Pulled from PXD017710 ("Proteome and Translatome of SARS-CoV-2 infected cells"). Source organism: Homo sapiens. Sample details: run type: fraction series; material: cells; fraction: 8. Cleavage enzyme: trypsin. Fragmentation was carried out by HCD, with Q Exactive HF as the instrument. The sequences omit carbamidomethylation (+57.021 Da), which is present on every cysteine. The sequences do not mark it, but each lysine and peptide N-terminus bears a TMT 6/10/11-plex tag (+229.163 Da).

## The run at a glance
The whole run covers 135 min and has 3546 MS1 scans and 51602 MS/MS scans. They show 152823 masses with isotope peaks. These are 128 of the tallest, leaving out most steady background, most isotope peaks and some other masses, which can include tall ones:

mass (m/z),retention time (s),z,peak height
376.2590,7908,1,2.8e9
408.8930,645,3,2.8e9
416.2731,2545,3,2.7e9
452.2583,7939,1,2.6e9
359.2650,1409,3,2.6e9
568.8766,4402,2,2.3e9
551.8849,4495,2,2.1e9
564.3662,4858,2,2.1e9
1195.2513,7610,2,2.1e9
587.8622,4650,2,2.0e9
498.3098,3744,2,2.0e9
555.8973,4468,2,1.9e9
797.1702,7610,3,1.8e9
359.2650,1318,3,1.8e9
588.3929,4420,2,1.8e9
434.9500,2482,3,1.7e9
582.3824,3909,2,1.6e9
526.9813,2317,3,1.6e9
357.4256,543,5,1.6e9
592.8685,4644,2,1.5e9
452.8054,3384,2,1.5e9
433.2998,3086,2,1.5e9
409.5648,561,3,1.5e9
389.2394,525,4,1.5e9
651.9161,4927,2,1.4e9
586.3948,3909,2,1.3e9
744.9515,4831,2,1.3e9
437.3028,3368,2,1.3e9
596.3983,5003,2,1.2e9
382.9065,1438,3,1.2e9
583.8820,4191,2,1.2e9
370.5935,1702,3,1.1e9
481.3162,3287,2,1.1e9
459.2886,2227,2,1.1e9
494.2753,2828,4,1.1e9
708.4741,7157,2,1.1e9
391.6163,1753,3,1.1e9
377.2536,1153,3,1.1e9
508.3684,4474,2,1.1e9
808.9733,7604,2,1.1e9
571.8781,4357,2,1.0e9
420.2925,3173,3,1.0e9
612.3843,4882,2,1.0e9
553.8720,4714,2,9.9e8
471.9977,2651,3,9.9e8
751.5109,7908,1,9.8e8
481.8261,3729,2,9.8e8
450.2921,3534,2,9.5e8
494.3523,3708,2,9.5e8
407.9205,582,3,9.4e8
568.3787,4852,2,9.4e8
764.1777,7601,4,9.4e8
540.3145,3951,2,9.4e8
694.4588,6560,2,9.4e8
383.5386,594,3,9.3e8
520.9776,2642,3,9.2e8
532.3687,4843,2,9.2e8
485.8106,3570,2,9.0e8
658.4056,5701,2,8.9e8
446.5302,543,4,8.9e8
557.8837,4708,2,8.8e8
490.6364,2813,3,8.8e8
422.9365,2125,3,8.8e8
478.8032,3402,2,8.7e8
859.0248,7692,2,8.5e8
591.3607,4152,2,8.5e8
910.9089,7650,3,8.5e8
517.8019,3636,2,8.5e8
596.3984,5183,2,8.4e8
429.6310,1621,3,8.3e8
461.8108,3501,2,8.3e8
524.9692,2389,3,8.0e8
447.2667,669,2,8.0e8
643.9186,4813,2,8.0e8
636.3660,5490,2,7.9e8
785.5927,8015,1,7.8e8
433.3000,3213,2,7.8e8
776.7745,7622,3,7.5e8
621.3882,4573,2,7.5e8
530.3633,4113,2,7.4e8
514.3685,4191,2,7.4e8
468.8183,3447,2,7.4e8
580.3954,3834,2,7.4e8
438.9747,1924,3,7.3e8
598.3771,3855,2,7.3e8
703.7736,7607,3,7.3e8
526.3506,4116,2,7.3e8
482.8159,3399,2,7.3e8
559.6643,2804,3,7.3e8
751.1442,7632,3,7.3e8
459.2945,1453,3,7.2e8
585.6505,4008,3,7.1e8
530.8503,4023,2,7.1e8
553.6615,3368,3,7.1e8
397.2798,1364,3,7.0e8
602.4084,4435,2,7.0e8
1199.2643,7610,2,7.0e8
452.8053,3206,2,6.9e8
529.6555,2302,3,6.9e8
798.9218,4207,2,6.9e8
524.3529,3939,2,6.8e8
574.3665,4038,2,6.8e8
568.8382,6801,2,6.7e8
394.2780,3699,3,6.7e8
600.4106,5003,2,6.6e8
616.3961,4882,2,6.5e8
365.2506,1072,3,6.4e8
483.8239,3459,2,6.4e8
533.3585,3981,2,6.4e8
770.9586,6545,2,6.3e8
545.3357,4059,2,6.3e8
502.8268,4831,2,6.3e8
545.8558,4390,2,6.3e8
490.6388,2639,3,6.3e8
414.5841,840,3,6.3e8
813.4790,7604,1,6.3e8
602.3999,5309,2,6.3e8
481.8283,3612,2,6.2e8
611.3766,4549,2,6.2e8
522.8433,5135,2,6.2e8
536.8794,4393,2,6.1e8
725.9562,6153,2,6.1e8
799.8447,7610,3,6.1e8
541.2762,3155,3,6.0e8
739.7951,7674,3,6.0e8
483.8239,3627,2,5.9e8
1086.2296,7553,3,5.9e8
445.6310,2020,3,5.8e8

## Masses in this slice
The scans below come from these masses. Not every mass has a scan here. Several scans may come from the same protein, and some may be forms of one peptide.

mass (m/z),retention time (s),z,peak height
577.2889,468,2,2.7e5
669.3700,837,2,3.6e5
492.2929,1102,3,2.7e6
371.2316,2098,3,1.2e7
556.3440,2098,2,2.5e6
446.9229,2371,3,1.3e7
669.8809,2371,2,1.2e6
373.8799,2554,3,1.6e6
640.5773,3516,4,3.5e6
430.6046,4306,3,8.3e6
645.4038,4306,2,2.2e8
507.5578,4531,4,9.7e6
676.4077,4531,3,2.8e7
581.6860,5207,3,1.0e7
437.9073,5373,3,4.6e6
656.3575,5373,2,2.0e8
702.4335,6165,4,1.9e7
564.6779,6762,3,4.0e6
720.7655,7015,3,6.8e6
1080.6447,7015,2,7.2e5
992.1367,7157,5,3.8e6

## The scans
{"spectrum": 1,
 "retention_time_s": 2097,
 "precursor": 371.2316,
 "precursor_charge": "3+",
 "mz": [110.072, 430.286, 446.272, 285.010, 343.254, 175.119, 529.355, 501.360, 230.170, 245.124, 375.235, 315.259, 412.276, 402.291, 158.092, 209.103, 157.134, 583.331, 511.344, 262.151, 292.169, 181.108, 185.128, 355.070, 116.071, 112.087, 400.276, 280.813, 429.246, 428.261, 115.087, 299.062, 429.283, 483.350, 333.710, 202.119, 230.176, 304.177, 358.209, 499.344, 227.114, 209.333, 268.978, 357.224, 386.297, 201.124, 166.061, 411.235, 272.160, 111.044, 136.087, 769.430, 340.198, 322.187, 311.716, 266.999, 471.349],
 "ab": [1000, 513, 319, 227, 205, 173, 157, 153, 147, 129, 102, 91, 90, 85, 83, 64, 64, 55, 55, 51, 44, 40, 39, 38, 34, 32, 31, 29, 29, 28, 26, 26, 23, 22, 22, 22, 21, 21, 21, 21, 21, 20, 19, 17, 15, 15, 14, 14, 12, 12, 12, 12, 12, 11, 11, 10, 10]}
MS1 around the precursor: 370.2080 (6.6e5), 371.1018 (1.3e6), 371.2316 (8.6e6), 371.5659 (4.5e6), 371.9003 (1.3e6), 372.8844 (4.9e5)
Putative peptide: LSVHALSR, 0.99
Protein: DnaJ homolog subfamily C member 13 (DNAJC13, O75165)
Fragment assignments:
110.072 Imm-H
112.087 Imm-R-17
157.134 AL-28 internal
158.092 y(1)-17
175.119 y(1)
181.108 HA-28 internal
185.128 AL internal
201.124 LS internal
209.103 HA internal
230.170 whole tag
245.124 y(2)-17
262.151 y(2)
272.160 ALS internal
292.169 y(5)^2+
315.259 a(1)
322.187 HAL internal
333.710 b(4)^2+
343.254 b(1)
357.224 y(3)-18
358.209 y(3)-17
375.235 y(3)
402.291 a(2)
412.276 b(2)-18
428.261 y(4)-18
429.246 y(4)-17
430.286 b(2)
446.272 y(4)
501.360 a(3)
511.344 b(3)-18
529.355 b(3)
583.331 y(5)
769.430 y(7)

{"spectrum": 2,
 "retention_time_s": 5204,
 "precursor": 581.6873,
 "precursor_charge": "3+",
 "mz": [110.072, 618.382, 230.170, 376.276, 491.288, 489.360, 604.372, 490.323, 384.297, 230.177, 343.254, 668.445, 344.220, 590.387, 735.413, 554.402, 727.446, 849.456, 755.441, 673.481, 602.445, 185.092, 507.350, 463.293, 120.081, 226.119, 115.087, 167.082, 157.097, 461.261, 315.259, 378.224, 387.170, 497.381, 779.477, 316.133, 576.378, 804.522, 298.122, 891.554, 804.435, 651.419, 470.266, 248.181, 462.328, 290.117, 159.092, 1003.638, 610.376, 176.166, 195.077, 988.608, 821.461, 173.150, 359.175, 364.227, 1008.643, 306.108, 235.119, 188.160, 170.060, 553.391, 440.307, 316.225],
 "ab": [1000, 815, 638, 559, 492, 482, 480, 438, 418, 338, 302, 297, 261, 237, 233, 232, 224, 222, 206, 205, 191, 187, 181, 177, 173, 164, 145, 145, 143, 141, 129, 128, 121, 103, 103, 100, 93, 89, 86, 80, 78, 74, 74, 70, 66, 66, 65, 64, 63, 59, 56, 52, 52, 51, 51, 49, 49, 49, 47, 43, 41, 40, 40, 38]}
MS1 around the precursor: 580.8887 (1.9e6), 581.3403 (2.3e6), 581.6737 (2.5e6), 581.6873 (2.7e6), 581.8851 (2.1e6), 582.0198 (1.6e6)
Putative peptide: LFQHPSMAIIK, 0.99
Protein: DnaJ homolog subfamily C member 13 (DNAJC13, O75165)
Fragment assignments:
110.072 Imm-H
120.081 Imm-F
157.097 PS-28 internal
167.082 PS-18 internal
185.092 PS internal
230.170 whole tag
235.119 HP internal
290.117 SMA internal
298.122 PSM-18 internal
315.259 a(1)
316.133 PSM internal
343.254 b(1)
376.276 y(1)
378.224 b(4)^2+
387.170 PSMA internal
461.261 b(6)-18^2+
462.328 a(2)
470.266 b(6)^2+
489.360 y(2)
490.323 b(2)
590.387 a(3)
602.445 y(3)
618.382 b(3)
673.481 y(4)
727.446 a(4)
755.441 b(4)
804.522 y(5)
891.554 y(6)
988.608 y(7)

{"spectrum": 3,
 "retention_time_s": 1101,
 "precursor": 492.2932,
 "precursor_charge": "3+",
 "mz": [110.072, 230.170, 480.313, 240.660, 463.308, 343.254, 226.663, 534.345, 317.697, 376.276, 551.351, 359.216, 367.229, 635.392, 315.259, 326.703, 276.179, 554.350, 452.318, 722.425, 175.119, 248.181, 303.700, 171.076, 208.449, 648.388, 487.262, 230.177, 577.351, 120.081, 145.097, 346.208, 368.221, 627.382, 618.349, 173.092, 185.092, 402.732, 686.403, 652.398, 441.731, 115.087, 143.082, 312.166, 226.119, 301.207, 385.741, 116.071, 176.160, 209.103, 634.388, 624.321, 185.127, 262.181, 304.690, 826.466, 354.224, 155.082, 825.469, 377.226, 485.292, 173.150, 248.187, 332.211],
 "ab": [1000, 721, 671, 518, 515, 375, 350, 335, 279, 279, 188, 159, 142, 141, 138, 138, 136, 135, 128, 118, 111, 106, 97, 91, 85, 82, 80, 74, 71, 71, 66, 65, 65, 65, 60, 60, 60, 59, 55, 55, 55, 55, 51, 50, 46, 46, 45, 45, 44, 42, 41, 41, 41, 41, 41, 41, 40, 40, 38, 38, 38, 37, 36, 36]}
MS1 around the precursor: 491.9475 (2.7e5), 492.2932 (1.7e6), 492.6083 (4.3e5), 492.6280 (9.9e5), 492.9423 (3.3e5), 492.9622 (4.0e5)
Putative peptide: LHATTSTASK, 0.99
Protein: Zinc finger protein 280C (ZNF280C, Q8ND82)
Fragment assignments:
110.072 Imm-H
145.097 AT-28 internal
155.082 AT-18 internal
173.092 AT internal
209.103 HA internal
230.170 whole tag
240.660 b(2)^2+
276.179 b(3)^2+
315.259 a(1)
317.697 b(4)-18^2+
326.703 b(4)^2+
343.254 b(1)
368.221 b(5)-18^2+
376.276 y(1)
377.226 b(5)^2+
452.318 a(2)
463.308 y(2)
480.313 b(2)
534.345 y(3)
551.351 b(3)
634.388 b(4)-18
635.392 y(4)
652.398 b(4)
722.425 y(5)

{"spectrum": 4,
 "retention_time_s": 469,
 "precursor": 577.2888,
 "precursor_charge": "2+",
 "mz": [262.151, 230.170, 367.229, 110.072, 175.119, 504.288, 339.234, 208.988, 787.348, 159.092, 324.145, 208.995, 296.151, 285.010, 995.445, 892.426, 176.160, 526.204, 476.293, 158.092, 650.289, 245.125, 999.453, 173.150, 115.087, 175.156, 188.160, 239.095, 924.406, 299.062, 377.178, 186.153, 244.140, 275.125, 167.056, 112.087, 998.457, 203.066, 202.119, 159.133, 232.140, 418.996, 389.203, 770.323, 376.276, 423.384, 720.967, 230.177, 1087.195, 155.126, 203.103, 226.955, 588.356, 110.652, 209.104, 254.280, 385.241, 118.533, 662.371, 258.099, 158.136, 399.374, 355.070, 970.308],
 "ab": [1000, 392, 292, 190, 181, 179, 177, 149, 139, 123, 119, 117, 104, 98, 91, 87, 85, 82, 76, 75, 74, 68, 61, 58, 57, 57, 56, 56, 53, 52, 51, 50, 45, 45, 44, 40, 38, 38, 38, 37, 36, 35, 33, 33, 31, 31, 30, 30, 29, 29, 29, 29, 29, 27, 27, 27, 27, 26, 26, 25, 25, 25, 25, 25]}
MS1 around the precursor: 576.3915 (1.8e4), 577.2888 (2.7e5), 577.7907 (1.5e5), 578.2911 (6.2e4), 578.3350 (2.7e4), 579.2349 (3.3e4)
Putative peptide: HHWSDSR, 0.95
Protein: DnaJ homolog subfamily C member 13 (DNAJC13, O75165)
Fragment assignments:
110.072 Imm-H
112.087 Imm-R-17
158.092 y(1)-17
159.092 Imm-W
175.119 y(1)
203.066 SD internal
230.170 whole tag
244.140 y(2)-18
245.125 y(2)-17
262.151 y(2)
296.151 HW-28 internal
324.145 HW internal
339.234 a(1)
367.229 b(1)
377.178 y(3)
389.203 b(4)^2+
476.293 a(2)
504.288 b(2)
526.204 HWSD internal
650.289 y(5)
662.371 a(3)
770.323 y(6)-17
787.348 y(6)
892.426 b(5)

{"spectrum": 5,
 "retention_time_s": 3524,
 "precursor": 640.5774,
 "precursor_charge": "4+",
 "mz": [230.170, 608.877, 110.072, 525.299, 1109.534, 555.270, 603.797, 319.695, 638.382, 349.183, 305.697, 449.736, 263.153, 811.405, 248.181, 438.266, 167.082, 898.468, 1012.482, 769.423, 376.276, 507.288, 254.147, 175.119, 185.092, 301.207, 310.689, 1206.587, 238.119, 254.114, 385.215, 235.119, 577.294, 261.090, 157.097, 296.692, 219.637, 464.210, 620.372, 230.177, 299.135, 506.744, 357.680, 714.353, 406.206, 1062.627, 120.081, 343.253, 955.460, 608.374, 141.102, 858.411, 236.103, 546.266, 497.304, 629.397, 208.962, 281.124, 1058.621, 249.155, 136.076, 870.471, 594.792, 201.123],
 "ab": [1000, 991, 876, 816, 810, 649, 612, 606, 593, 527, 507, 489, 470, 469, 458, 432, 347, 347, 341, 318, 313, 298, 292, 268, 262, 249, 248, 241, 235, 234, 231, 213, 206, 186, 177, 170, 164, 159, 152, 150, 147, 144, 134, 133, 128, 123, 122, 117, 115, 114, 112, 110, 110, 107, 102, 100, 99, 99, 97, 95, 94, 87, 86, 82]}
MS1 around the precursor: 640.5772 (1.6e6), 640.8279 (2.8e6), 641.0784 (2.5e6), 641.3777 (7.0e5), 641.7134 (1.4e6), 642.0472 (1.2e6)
Putative peptide: AHSLMELSPSAPPGGSPHLDSSR, 0.99
Protein: Stromal interaction molecule 1 (STIM1, Q13586)
Fragment assignments:
110.072 Imm-H
157.097 SP-28 internal
167.082 SP-18 internal
175.119 y(1)
185.092 SP internal
201.123 SL internal
219.637 b(2)^2+
230.170 whole tag
235.119 PH internal
254.147 b(3)-18^2+
261.090 ME internal
263.153 b(3)^2+
299.135 PGGS internal
301.207 b(1)
310.689 b(4)-18^2+
319.695 b(4)^2+
349.183 y(3)
357.680 y(6)^2+
385.215 b(5)^2+
406.206 y(7)^2+
438.266 b(2)
449.736 b(6)^2+
464.210 y(4)
497.304 a(3)
506.744 y(10)^2+
507.288 b(3)-18
525.299 b(3)
546.266 y(11)-18^2+
555.270 y(11)^2+
577.294 y(5)
594.792 y(12)-18^2+
603.797 y(12)^2+
620.372 b(4)-18
638.382 b(4)
714.353 y(6)
769.423 b(5)
811.405 y(7)
870.471 a(6)
898.468 b(6)
955.460 y(9)
1012.482 y(10)
1109.534 y(11)
1206.587 y(12)

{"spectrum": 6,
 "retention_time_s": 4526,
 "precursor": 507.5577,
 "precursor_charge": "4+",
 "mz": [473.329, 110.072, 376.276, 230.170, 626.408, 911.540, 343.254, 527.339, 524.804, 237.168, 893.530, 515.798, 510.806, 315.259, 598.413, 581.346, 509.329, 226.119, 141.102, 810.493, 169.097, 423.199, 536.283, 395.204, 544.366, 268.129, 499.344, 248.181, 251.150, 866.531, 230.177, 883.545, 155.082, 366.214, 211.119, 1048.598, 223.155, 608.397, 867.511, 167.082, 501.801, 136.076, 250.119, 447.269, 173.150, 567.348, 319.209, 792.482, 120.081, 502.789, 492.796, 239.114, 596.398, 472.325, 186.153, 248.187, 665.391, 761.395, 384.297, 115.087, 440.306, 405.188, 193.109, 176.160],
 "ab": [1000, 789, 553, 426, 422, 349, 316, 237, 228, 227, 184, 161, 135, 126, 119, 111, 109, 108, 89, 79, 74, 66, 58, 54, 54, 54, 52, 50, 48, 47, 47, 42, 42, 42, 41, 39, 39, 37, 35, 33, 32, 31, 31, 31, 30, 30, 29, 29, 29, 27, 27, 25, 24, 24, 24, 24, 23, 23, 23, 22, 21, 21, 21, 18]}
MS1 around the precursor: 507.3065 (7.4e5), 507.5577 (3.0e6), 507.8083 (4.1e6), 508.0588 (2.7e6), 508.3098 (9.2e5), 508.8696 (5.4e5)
Putative peptide: LPSVPSTHLPAGPAPK, 0.99
Protein: Charged multivesicular body protein 4a (CHMP4A, Q9BY43)
Fragment assignments:
110.072 Imm-H
141.102 PA-28 internal
155.082 GP internal
169.097 PA internal
211.119 TH-28 internal
223.155 HL-28 internal
226.119 PAG internal
230.170 whole tag
237.168 y(2)^2+
239.114 TH internal
251.150 HL internal
315.259 a(1)
343.254 b(1)
376.276 y(1)
423.199 PSTH internal
440.306 b(2)
473.329 y(2)
499.344 a(3)
509.329 b(3)-18
515.798 b(8)-18^2+
524.804 b(8)^2+
527.339 b(3)
536.283 PSTHL internal
544.366 y(3)
581.346 b(9)^2+
598.413 a(4)
608.397 b(4)-18
626.408 b(4)
665.391 b(11)^2+
792.482 b(6)-18
810.493 b(6)
866.531 y(7)
883.545 a(7)
893.530 b(7)-18
911.540 b(7)
1048.598 b(8)

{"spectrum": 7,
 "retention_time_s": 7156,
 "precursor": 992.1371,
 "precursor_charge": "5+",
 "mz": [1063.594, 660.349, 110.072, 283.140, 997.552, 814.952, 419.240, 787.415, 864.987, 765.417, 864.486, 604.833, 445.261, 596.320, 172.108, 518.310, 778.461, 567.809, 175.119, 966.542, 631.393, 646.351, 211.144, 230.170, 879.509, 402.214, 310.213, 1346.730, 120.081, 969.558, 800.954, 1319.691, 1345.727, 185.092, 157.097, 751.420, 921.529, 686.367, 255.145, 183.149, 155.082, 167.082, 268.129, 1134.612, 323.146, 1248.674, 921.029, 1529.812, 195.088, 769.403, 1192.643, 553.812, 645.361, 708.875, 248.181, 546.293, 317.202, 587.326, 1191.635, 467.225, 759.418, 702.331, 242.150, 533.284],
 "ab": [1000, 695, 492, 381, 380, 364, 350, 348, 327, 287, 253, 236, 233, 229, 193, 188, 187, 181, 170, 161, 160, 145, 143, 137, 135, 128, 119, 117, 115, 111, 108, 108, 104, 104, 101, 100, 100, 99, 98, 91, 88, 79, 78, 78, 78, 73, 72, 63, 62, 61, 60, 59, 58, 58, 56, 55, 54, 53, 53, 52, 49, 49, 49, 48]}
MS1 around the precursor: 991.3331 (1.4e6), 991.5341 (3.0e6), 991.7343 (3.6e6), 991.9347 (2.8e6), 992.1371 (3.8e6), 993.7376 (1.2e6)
Putative peptide: no confident match

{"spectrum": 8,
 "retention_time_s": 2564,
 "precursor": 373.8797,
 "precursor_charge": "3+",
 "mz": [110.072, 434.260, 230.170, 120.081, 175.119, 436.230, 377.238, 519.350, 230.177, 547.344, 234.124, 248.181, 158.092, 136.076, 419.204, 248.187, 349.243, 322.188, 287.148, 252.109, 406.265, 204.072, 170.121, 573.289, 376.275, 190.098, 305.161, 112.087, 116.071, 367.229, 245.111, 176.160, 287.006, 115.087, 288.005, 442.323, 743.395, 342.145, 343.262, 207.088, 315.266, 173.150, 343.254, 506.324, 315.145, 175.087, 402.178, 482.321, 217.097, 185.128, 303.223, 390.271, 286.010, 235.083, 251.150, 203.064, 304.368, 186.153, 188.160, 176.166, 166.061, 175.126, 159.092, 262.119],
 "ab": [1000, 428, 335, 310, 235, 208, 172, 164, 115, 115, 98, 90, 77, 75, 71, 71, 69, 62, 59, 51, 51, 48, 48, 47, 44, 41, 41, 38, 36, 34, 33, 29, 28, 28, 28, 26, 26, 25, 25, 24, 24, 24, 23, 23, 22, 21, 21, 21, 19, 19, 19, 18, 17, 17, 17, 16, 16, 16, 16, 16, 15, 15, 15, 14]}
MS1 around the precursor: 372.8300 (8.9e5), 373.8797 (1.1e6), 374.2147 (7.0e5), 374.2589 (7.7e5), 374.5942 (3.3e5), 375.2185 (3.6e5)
Putative peptide: FGLHNFR, 0.99
Protein: RecQ-like DNA helicase BLM (BLM, P54132)
Fragment assignments:
110.072 Imm-H
112.087 Imm-R-17
120.081 Imm-F
158.092 y(1)-17
175.119 y(1)
230.170 whole tag
234.124 NF-28 internal
251.150 LH internal
252.109 HN internal
262.119 NF internal
287.148 y(4)^2+
305.161 y(2)-17
322.188 y(2)
349.243 a(1)
377.238 b(1)
406.265 a(2)
419.204 y(3)-17
434.260 b(2)
436.230 y(3)
519.350 a(3)
547.344 b(3)
573.289 y(4)
743.395 y(6)

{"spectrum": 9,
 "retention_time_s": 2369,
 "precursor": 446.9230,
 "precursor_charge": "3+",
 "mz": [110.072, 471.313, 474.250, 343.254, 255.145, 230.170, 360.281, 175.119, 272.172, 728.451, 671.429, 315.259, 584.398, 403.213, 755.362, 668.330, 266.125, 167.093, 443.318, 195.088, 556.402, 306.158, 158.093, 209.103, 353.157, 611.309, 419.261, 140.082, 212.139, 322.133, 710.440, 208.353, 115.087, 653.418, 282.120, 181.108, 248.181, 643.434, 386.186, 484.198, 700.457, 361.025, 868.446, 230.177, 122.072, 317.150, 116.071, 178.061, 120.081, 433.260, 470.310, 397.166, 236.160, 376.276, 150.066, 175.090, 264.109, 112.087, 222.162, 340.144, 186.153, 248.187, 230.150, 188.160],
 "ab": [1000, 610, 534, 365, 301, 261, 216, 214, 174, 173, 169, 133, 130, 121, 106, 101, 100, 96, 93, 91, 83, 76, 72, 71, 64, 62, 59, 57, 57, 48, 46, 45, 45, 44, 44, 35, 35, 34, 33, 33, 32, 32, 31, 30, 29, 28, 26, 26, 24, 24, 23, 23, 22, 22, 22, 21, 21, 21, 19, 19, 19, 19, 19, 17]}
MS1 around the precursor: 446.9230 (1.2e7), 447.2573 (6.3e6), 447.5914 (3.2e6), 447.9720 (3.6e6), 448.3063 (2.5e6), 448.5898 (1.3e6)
Putative peptide: LQLSGHAMPR, 0.99
Protein: Stromal interaction molecule 1 (STIM1, Q13586)
Fragment assignments:
110.072 Imm-H
112.087 Imm-R-17
158.093 y(1)-17
167.093 GH-28 internal
175.119 y(1)
181.108 HA-28 internal
195.088 GH internal
209.103 HA internal
230.170 whole tag
255.145 y(2)-17
264.109 SGH-18 internal
266.125 GHA internal
272.172 y(2)
282.120 SGH internal
306.158 y(5)^2+
315.259 a(1)
340.144 HAM internal
343.254 b(1)
353.157 SGHA internal
386.186 y(3)-17
397.166 GHAM internal
403.213 y(3)
433.260 b(6)^2+
443.318 a(2)
471.313 b(2)
474.250 y(4)
556.402 a(3)
584.398 b(3)
611.309 y(5)
643.434 a(4)
653.418 b(4)-18
668.330 y(6)
671.429 b(4)
700.457 a(5)
710.440 b(5)-18
728.451 b(5)
755.362 y(7)
868.446 y(8)

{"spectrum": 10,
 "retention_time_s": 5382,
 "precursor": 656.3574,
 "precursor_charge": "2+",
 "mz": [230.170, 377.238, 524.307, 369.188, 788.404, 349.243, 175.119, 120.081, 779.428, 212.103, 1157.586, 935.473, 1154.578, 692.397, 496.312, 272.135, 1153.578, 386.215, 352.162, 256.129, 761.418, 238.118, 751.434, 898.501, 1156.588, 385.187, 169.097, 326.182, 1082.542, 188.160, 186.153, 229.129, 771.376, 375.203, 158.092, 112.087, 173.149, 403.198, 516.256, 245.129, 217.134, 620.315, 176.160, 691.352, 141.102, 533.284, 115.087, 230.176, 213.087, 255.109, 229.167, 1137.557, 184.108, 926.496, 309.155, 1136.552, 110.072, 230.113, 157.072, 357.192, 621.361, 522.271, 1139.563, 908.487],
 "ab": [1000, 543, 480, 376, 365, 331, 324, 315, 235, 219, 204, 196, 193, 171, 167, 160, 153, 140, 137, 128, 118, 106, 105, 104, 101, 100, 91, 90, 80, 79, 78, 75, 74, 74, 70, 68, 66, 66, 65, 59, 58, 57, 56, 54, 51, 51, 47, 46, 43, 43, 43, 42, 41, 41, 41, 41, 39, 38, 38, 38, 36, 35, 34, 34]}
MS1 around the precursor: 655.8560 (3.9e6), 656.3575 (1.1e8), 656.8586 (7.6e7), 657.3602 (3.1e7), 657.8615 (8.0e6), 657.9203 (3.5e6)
Putative peptide: FFPASFPNR, 0.99
Protein: Signal peptide peptidase (HM13, Q8TCT9)
Fragment assignments:
112.087 Imm-R-17
120.081 Imm-F
141.102 PA-28 internal
158.092 y(1)-17
169.097 PA internal
175.119 y(1)
184.108 PN-28 internal
212.103 PN internal
217.134 FP-28 internal
230.170 whole tag
238.118 PAS-18 internal
245.129 FP internal
256.129 PAS internal
272.135 y(2)-17
349.243 a(1)
369.188 y(3)-17
377.238 b(1)
386.215 y(3)
403.198 FPAS internal
496.312 a(2)
516.256 y(4)-17
524.307 b(2)
533.284 y(4)
620.315 y(5)
621.361 b(3)
691.352 y(6)
692.397 b(4)
751.434 a(5)
761.418 b(5)-18
771.376 y(7)-17
779.428 b(5)
788.404 y(7)
898.501 a(6)
908.487 b(6)-18
926.496 b(6)
935.473 y(8)

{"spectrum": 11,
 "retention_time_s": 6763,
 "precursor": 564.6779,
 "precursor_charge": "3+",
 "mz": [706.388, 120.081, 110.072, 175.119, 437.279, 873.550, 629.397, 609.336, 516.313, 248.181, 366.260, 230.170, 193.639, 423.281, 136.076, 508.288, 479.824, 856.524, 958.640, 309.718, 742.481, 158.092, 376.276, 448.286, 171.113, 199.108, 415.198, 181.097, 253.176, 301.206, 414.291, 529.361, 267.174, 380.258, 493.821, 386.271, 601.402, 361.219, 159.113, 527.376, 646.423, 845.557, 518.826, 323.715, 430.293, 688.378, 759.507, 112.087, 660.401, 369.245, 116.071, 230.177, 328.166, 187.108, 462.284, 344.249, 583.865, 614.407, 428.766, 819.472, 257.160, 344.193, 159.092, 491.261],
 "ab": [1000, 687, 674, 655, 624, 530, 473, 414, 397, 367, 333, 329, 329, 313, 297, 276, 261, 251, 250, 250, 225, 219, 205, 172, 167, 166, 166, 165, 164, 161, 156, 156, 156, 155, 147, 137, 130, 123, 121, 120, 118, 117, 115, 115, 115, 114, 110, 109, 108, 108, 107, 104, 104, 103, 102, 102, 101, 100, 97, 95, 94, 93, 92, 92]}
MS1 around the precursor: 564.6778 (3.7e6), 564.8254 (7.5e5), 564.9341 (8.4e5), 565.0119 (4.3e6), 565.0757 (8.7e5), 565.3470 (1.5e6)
Putative peptide: RFILNLPTFSVR, 0.99
Protein: Proteasome subunit beta type-2 (PSMB2, P49721)
Fragment assignments:
112.087 Imm-R-17
120.081 Imm-F
158.092 y(1)-17
159.113 SV-28 internal
171.113 PT-28 internal
175.119 y(1)
181.097 PT-18 internal
187.108 SV internal
193.639 b(1)^2+
199.108 PT internal
230.170 whole tag
257.160 y(2)-17
267.174 b(2)^2+
323.715 b(3)^2+
344.193 y(3)-17
361.219 y(3)
380.258 b(4)^2+
386.271 b(1)
428.766 b(5)-17^2+
437.279 b(5)^2+
491.261 y(4)-17
493.821 b(6)^2+
508.288 y(4)
516.313 b(2)-17
583.865 b(8)-18^2+
609.336 y(5)
629.397 b(3)-17
646.423 b(3)
688.378 y(6)-18
706.388 y(6)
742.481 b(4)-17
759.507 b(4)
819.472 y(7)
845.557 a(5)
856.524 b(5)-17
873.550 b(5)

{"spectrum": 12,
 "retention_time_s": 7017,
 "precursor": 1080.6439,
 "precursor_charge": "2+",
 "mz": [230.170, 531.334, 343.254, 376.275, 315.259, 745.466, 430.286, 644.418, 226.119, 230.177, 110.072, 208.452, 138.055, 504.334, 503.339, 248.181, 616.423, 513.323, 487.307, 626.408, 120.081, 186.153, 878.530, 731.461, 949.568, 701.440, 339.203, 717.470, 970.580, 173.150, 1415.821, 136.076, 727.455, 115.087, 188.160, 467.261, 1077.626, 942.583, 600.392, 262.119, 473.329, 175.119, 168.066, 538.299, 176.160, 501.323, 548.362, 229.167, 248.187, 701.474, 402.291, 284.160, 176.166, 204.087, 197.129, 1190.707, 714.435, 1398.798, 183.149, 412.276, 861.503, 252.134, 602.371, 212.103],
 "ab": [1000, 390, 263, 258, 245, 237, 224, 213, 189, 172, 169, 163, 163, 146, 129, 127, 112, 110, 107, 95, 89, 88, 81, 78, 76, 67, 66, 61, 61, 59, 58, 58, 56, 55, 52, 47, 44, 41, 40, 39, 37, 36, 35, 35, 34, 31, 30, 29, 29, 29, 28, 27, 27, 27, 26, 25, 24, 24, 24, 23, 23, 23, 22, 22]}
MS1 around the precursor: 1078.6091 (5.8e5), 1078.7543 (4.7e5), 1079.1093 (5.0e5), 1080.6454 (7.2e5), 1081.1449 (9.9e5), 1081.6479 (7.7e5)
Putative peptide: ISTITPQIQAFNLQK, 0.99
Protein: Cell division cycle protein 27 homolog (CDC27, P30260)
Fragment assignments:
120.081 Imm-F
226.119 PQ internal
230.170 whole tag
262.119 FN internal
315.259 a(1)
339.203 PQI internal
343.254 b(1)
376.275 y(1)
402.291 a(2)
412.276 b(2)-18
430.286 b(2)
467.261 PQIQ internal
487.307 y(2)-17
503.339 a(3)
504.334 y(2)
513.323 b(3)-18
531.334 b(3)
538.299 PQIQA internal
600.392 y(3)-17
616.423 a(4)
626.408 b(4)-18
644.418 b(4)
714.435 y(4)-17
717.470 a(5)
727.455 b(5)-18
731.461 y(4)
745.466 b(5)
861.503 y(5)-17
878.530 y(5)
942.583 a(7)
949.568 y(6)
970.580 b(7)
1077.626 y(7)
1190.707 y(8)
1398.798 y(10)-17
1415.821 y(10)

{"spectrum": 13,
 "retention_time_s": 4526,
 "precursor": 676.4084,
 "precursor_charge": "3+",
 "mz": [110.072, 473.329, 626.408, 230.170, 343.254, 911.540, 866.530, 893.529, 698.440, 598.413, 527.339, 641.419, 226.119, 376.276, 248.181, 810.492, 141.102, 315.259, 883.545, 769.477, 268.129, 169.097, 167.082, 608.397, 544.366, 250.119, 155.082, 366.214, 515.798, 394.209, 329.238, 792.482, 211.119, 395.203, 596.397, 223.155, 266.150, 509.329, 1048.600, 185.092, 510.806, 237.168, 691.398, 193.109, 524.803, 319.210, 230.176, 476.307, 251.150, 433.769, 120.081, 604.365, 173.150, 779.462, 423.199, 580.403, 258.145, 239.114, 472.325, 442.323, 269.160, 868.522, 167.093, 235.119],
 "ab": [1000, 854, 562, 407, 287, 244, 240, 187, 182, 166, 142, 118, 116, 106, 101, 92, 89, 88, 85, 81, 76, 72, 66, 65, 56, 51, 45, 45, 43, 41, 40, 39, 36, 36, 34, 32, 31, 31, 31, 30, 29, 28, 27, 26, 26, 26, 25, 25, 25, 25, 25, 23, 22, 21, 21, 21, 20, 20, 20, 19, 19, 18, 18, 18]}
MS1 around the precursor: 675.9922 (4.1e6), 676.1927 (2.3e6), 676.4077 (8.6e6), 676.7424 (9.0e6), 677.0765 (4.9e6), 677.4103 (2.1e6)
Same neutral mass as scan 6, in a different charge state and at about the same time. The peaks in common include scan 6's b(7), b(8), b(8)^2+, y(1), y(2), y(2)^2+, y(3) and y(7).
Putative peptide: LPSVPSTHLPAGPAPK, 0.99
Protein: Charged multivesicular body protein 4a (CHMP4A, Q9BY43)
Fragment assignments:
110.072 Imm-H
141.102 PA-28 internal
155.082 GP internal
167.082 PS-18 internal
169.097 PA internal
185.092 PS internal
211.119 TH-28 internal
223.155 HL-28 internal
226.119 PAG internal
230.170 whole tag
237.168 y(2)^2+
239.114 TH internal
251.150 HL internal
266.150 PAP internal
315.259 a(1)
343.254 b(1)
376.276 y(1)
394.209 PAGPA internal
423.199 PSTH internal
433.769 y(7)^2+
473.329 y(2)
509.329 b(3)-18
515.798 b(8)-18^2+
524.803 b(8)^2+
527.339 b(3)
544.366 y(3)
598.413 a(4)
608.397 b(4)-18
626.408 b(4)
641.419 y(4)
698.440 y(5)
769.477 y(6)
792.482 b(6)-18
810.492 b(6)
866.530 y(7)
883.545 a(7)
893.529 b(7)-18
911.540 b(7)
1048.600 b(8)

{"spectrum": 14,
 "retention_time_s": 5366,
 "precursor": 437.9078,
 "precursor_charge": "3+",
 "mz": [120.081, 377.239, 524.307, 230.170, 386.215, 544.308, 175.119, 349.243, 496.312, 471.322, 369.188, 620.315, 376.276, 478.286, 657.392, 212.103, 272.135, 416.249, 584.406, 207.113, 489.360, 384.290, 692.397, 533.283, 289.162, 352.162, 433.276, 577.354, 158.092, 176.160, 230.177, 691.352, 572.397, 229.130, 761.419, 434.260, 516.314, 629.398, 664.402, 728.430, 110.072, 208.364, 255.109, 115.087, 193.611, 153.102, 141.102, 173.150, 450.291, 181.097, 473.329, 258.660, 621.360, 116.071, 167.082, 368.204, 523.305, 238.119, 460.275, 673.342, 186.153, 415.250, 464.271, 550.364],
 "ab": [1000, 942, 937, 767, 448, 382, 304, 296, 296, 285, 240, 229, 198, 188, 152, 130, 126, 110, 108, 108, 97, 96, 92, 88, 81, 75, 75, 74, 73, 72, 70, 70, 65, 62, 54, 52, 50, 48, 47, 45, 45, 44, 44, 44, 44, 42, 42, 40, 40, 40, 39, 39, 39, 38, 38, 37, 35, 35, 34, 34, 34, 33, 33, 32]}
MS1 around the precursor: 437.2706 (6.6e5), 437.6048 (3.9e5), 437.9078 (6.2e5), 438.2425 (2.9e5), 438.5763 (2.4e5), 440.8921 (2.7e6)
The same neutral mass as scan 10, in a different charge state and at about the same time. The peaks in common include scan 10's b(2), b(3), b(4), y(1), y(3), y(4), y(5) and y(6).
Putative peptide: FFPASFPNR, 0.99
Protein: Signal peptide peptidase (HM13, Q8TCT9)
Fragment assignments:
120.081 Imm-F
158.092 y(1)-17
175.119 y(1)
193.611 y(3)^2+
212.103 PN internal
230.170 whole tag
272.135 y(2)-17
289.162 y(2)
349.243 a(1)
368.204 y(3)-18
369.188 y(3)-17
377.239 b(1)
386.215 y(3)
496.312 a(2)
524.307 b(2)
533.283 y(4)
620.315 y(5)
621.360 b(3)
664.402 a(4)
673.342 y(6)-18
691.352 y(6)
692.397 b(4)
761.419 b(5)-18

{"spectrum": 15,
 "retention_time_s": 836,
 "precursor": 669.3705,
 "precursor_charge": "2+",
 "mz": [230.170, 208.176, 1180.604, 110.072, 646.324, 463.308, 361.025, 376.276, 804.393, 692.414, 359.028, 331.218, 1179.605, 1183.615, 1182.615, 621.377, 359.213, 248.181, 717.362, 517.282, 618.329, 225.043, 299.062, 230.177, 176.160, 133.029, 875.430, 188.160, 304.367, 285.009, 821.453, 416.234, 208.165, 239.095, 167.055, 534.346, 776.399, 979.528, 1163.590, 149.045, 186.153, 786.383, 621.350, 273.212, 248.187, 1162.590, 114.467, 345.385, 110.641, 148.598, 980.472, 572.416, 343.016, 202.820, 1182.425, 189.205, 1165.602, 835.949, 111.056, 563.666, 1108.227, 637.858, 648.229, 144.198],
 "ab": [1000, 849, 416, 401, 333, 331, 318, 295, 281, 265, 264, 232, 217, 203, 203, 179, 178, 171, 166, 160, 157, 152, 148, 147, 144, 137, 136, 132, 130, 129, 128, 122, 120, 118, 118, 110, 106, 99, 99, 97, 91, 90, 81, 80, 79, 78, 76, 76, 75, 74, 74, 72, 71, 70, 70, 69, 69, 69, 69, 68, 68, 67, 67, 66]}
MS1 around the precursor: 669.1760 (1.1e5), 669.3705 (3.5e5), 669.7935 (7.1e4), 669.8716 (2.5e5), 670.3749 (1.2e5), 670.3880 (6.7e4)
Putative peptide: EGTEASASK, 0.99
Protein: Signal peptide peptidase (HM13, Q8TCT9)
Fragment assignments:
230.170 whole tag
331.218 a(1)
359.213 b(1)
376.276 y(1)
416.234 b(2)
463.308 y(2)
517.282 b(3)
534.346 y(3)
618.329 a(4)
621.377 y(4)
646.324 b(4)
692.414 y(5)
717.362 b(5)
776.399 a(6)
786.383 b(6)-18
804.393 b(6)
821.453 y(6)
875.430 b(7)
979.528 y(8)

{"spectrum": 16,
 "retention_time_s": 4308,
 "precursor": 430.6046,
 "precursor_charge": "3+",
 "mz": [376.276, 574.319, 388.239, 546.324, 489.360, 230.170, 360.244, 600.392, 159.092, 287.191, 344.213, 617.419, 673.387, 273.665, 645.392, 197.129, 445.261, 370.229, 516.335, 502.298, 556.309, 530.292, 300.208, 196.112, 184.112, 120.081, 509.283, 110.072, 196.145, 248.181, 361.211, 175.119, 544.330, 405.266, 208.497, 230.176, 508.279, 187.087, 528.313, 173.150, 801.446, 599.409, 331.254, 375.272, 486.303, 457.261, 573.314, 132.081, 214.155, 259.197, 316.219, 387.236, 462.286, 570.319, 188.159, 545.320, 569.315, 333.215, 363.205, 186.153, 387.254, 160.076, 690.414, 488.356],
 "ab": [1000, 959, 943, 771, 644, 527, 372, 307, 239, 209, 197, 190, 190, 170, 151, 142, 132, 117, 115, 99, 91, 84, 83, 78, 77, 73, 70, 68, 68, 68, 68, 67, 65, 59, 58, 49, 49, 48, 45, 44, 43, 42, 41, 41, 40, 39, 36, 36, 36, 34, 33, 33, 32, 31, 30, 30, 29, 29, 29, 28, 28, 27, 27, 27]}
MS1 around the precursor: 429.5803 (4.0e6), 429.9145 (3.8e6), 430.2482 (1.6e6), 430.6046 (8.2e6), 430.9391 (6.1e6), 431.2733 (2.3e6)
Putative peptide: GTWVQLK, 0.99
Protein: Large ribosomal subunit protein eL21 (RPL21, P46778)
Fragment assignments:
159.092 Imm-W
230.170 whole tag
259.197 a(1)
287.191 b(1)
360.244 a(2)
370.229 b(2)-18
376.276 y(1)
388.239 b(2)
489.360 y(2)
546.324 a(3)
556.309 b(3)-18
574.319 b(3)
599.409 y(3)-18
600.392 y(3)-17
617.419 y(3)
645.392 a(4)
673.387 b(4)
801.446 b(5)

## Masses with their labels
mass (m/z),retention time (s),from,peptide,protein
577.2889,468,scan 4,HHWSDSR,DNAJC13
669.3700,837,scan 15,EGTEASASK,HM13
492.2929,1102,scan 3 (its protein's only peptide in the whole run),LHATTSTASK,ZNF280C (rests on one peptide)
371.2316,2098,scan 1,LSVHALSR,DNAJC13
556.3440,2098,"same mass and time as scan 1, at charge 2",LSVHALSR,DNAJC13
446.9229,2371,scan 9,LQLSGHAMPR,STIM1
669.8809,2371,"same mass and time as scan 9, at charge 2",LQLSGHAMPR,STIM1
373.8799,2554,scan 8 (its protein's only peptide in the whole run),FGLHNFR,BLM (rests on one peptide)
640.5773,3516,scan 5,AHSLMELSPSAPPGGSPHLDSSR,STIM1
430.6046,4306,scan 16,GTWVQLK,RPL21
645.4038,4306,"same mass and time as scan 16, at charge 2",GTWVQLK,RPL21
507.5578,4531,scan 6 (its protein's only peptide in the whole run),LPSVPSTHLPAGPAPK,CHMP4A (rests on one peptide)
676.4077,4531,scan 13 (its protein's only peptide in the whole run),LPSVPSTHLPAGPAPK,CHMP4A (rests on one peptide)
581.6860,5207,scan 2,LFQHPSMAIIK,DNAJC13
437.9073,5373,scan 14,FFPASFPNR,HM13
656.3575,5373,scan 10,FFPASFPNR,HM13
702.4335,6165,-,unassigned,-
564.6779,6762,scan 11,RFILNLPTFSVR,PSMB2
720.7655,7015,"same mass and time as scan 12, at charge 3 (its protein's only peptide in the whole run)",ISTITPQIQAFNLQK,CDC27 (rests on one peptide)
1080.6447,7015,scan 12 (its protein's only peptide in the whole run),ISTITPQIQAFNLQK,CDC27 (rests on one peptide)
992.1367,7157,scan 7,unassigned,-

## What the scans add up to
- Scans 1, 2 and 4: 3 peptides of DnaJ homolog subfamily C member 13 (DNAJC13, O75165). These scans cover residues 119-125, 569-579 and 1581-1588 of its 2243 residues.
- Scans 5 and 9: 2 peptides of Stromal interaction molecule 1 (STIM1, Q13586). These scans cover residues 157-166 and 593-615 of its 685 residues.
- Scans 10, 14 and 15: 2 peptides of Signal peptide peptidase (HM13, Q8TCT9). These scans cover residues 128-136 and 362-370 of its 377 residues.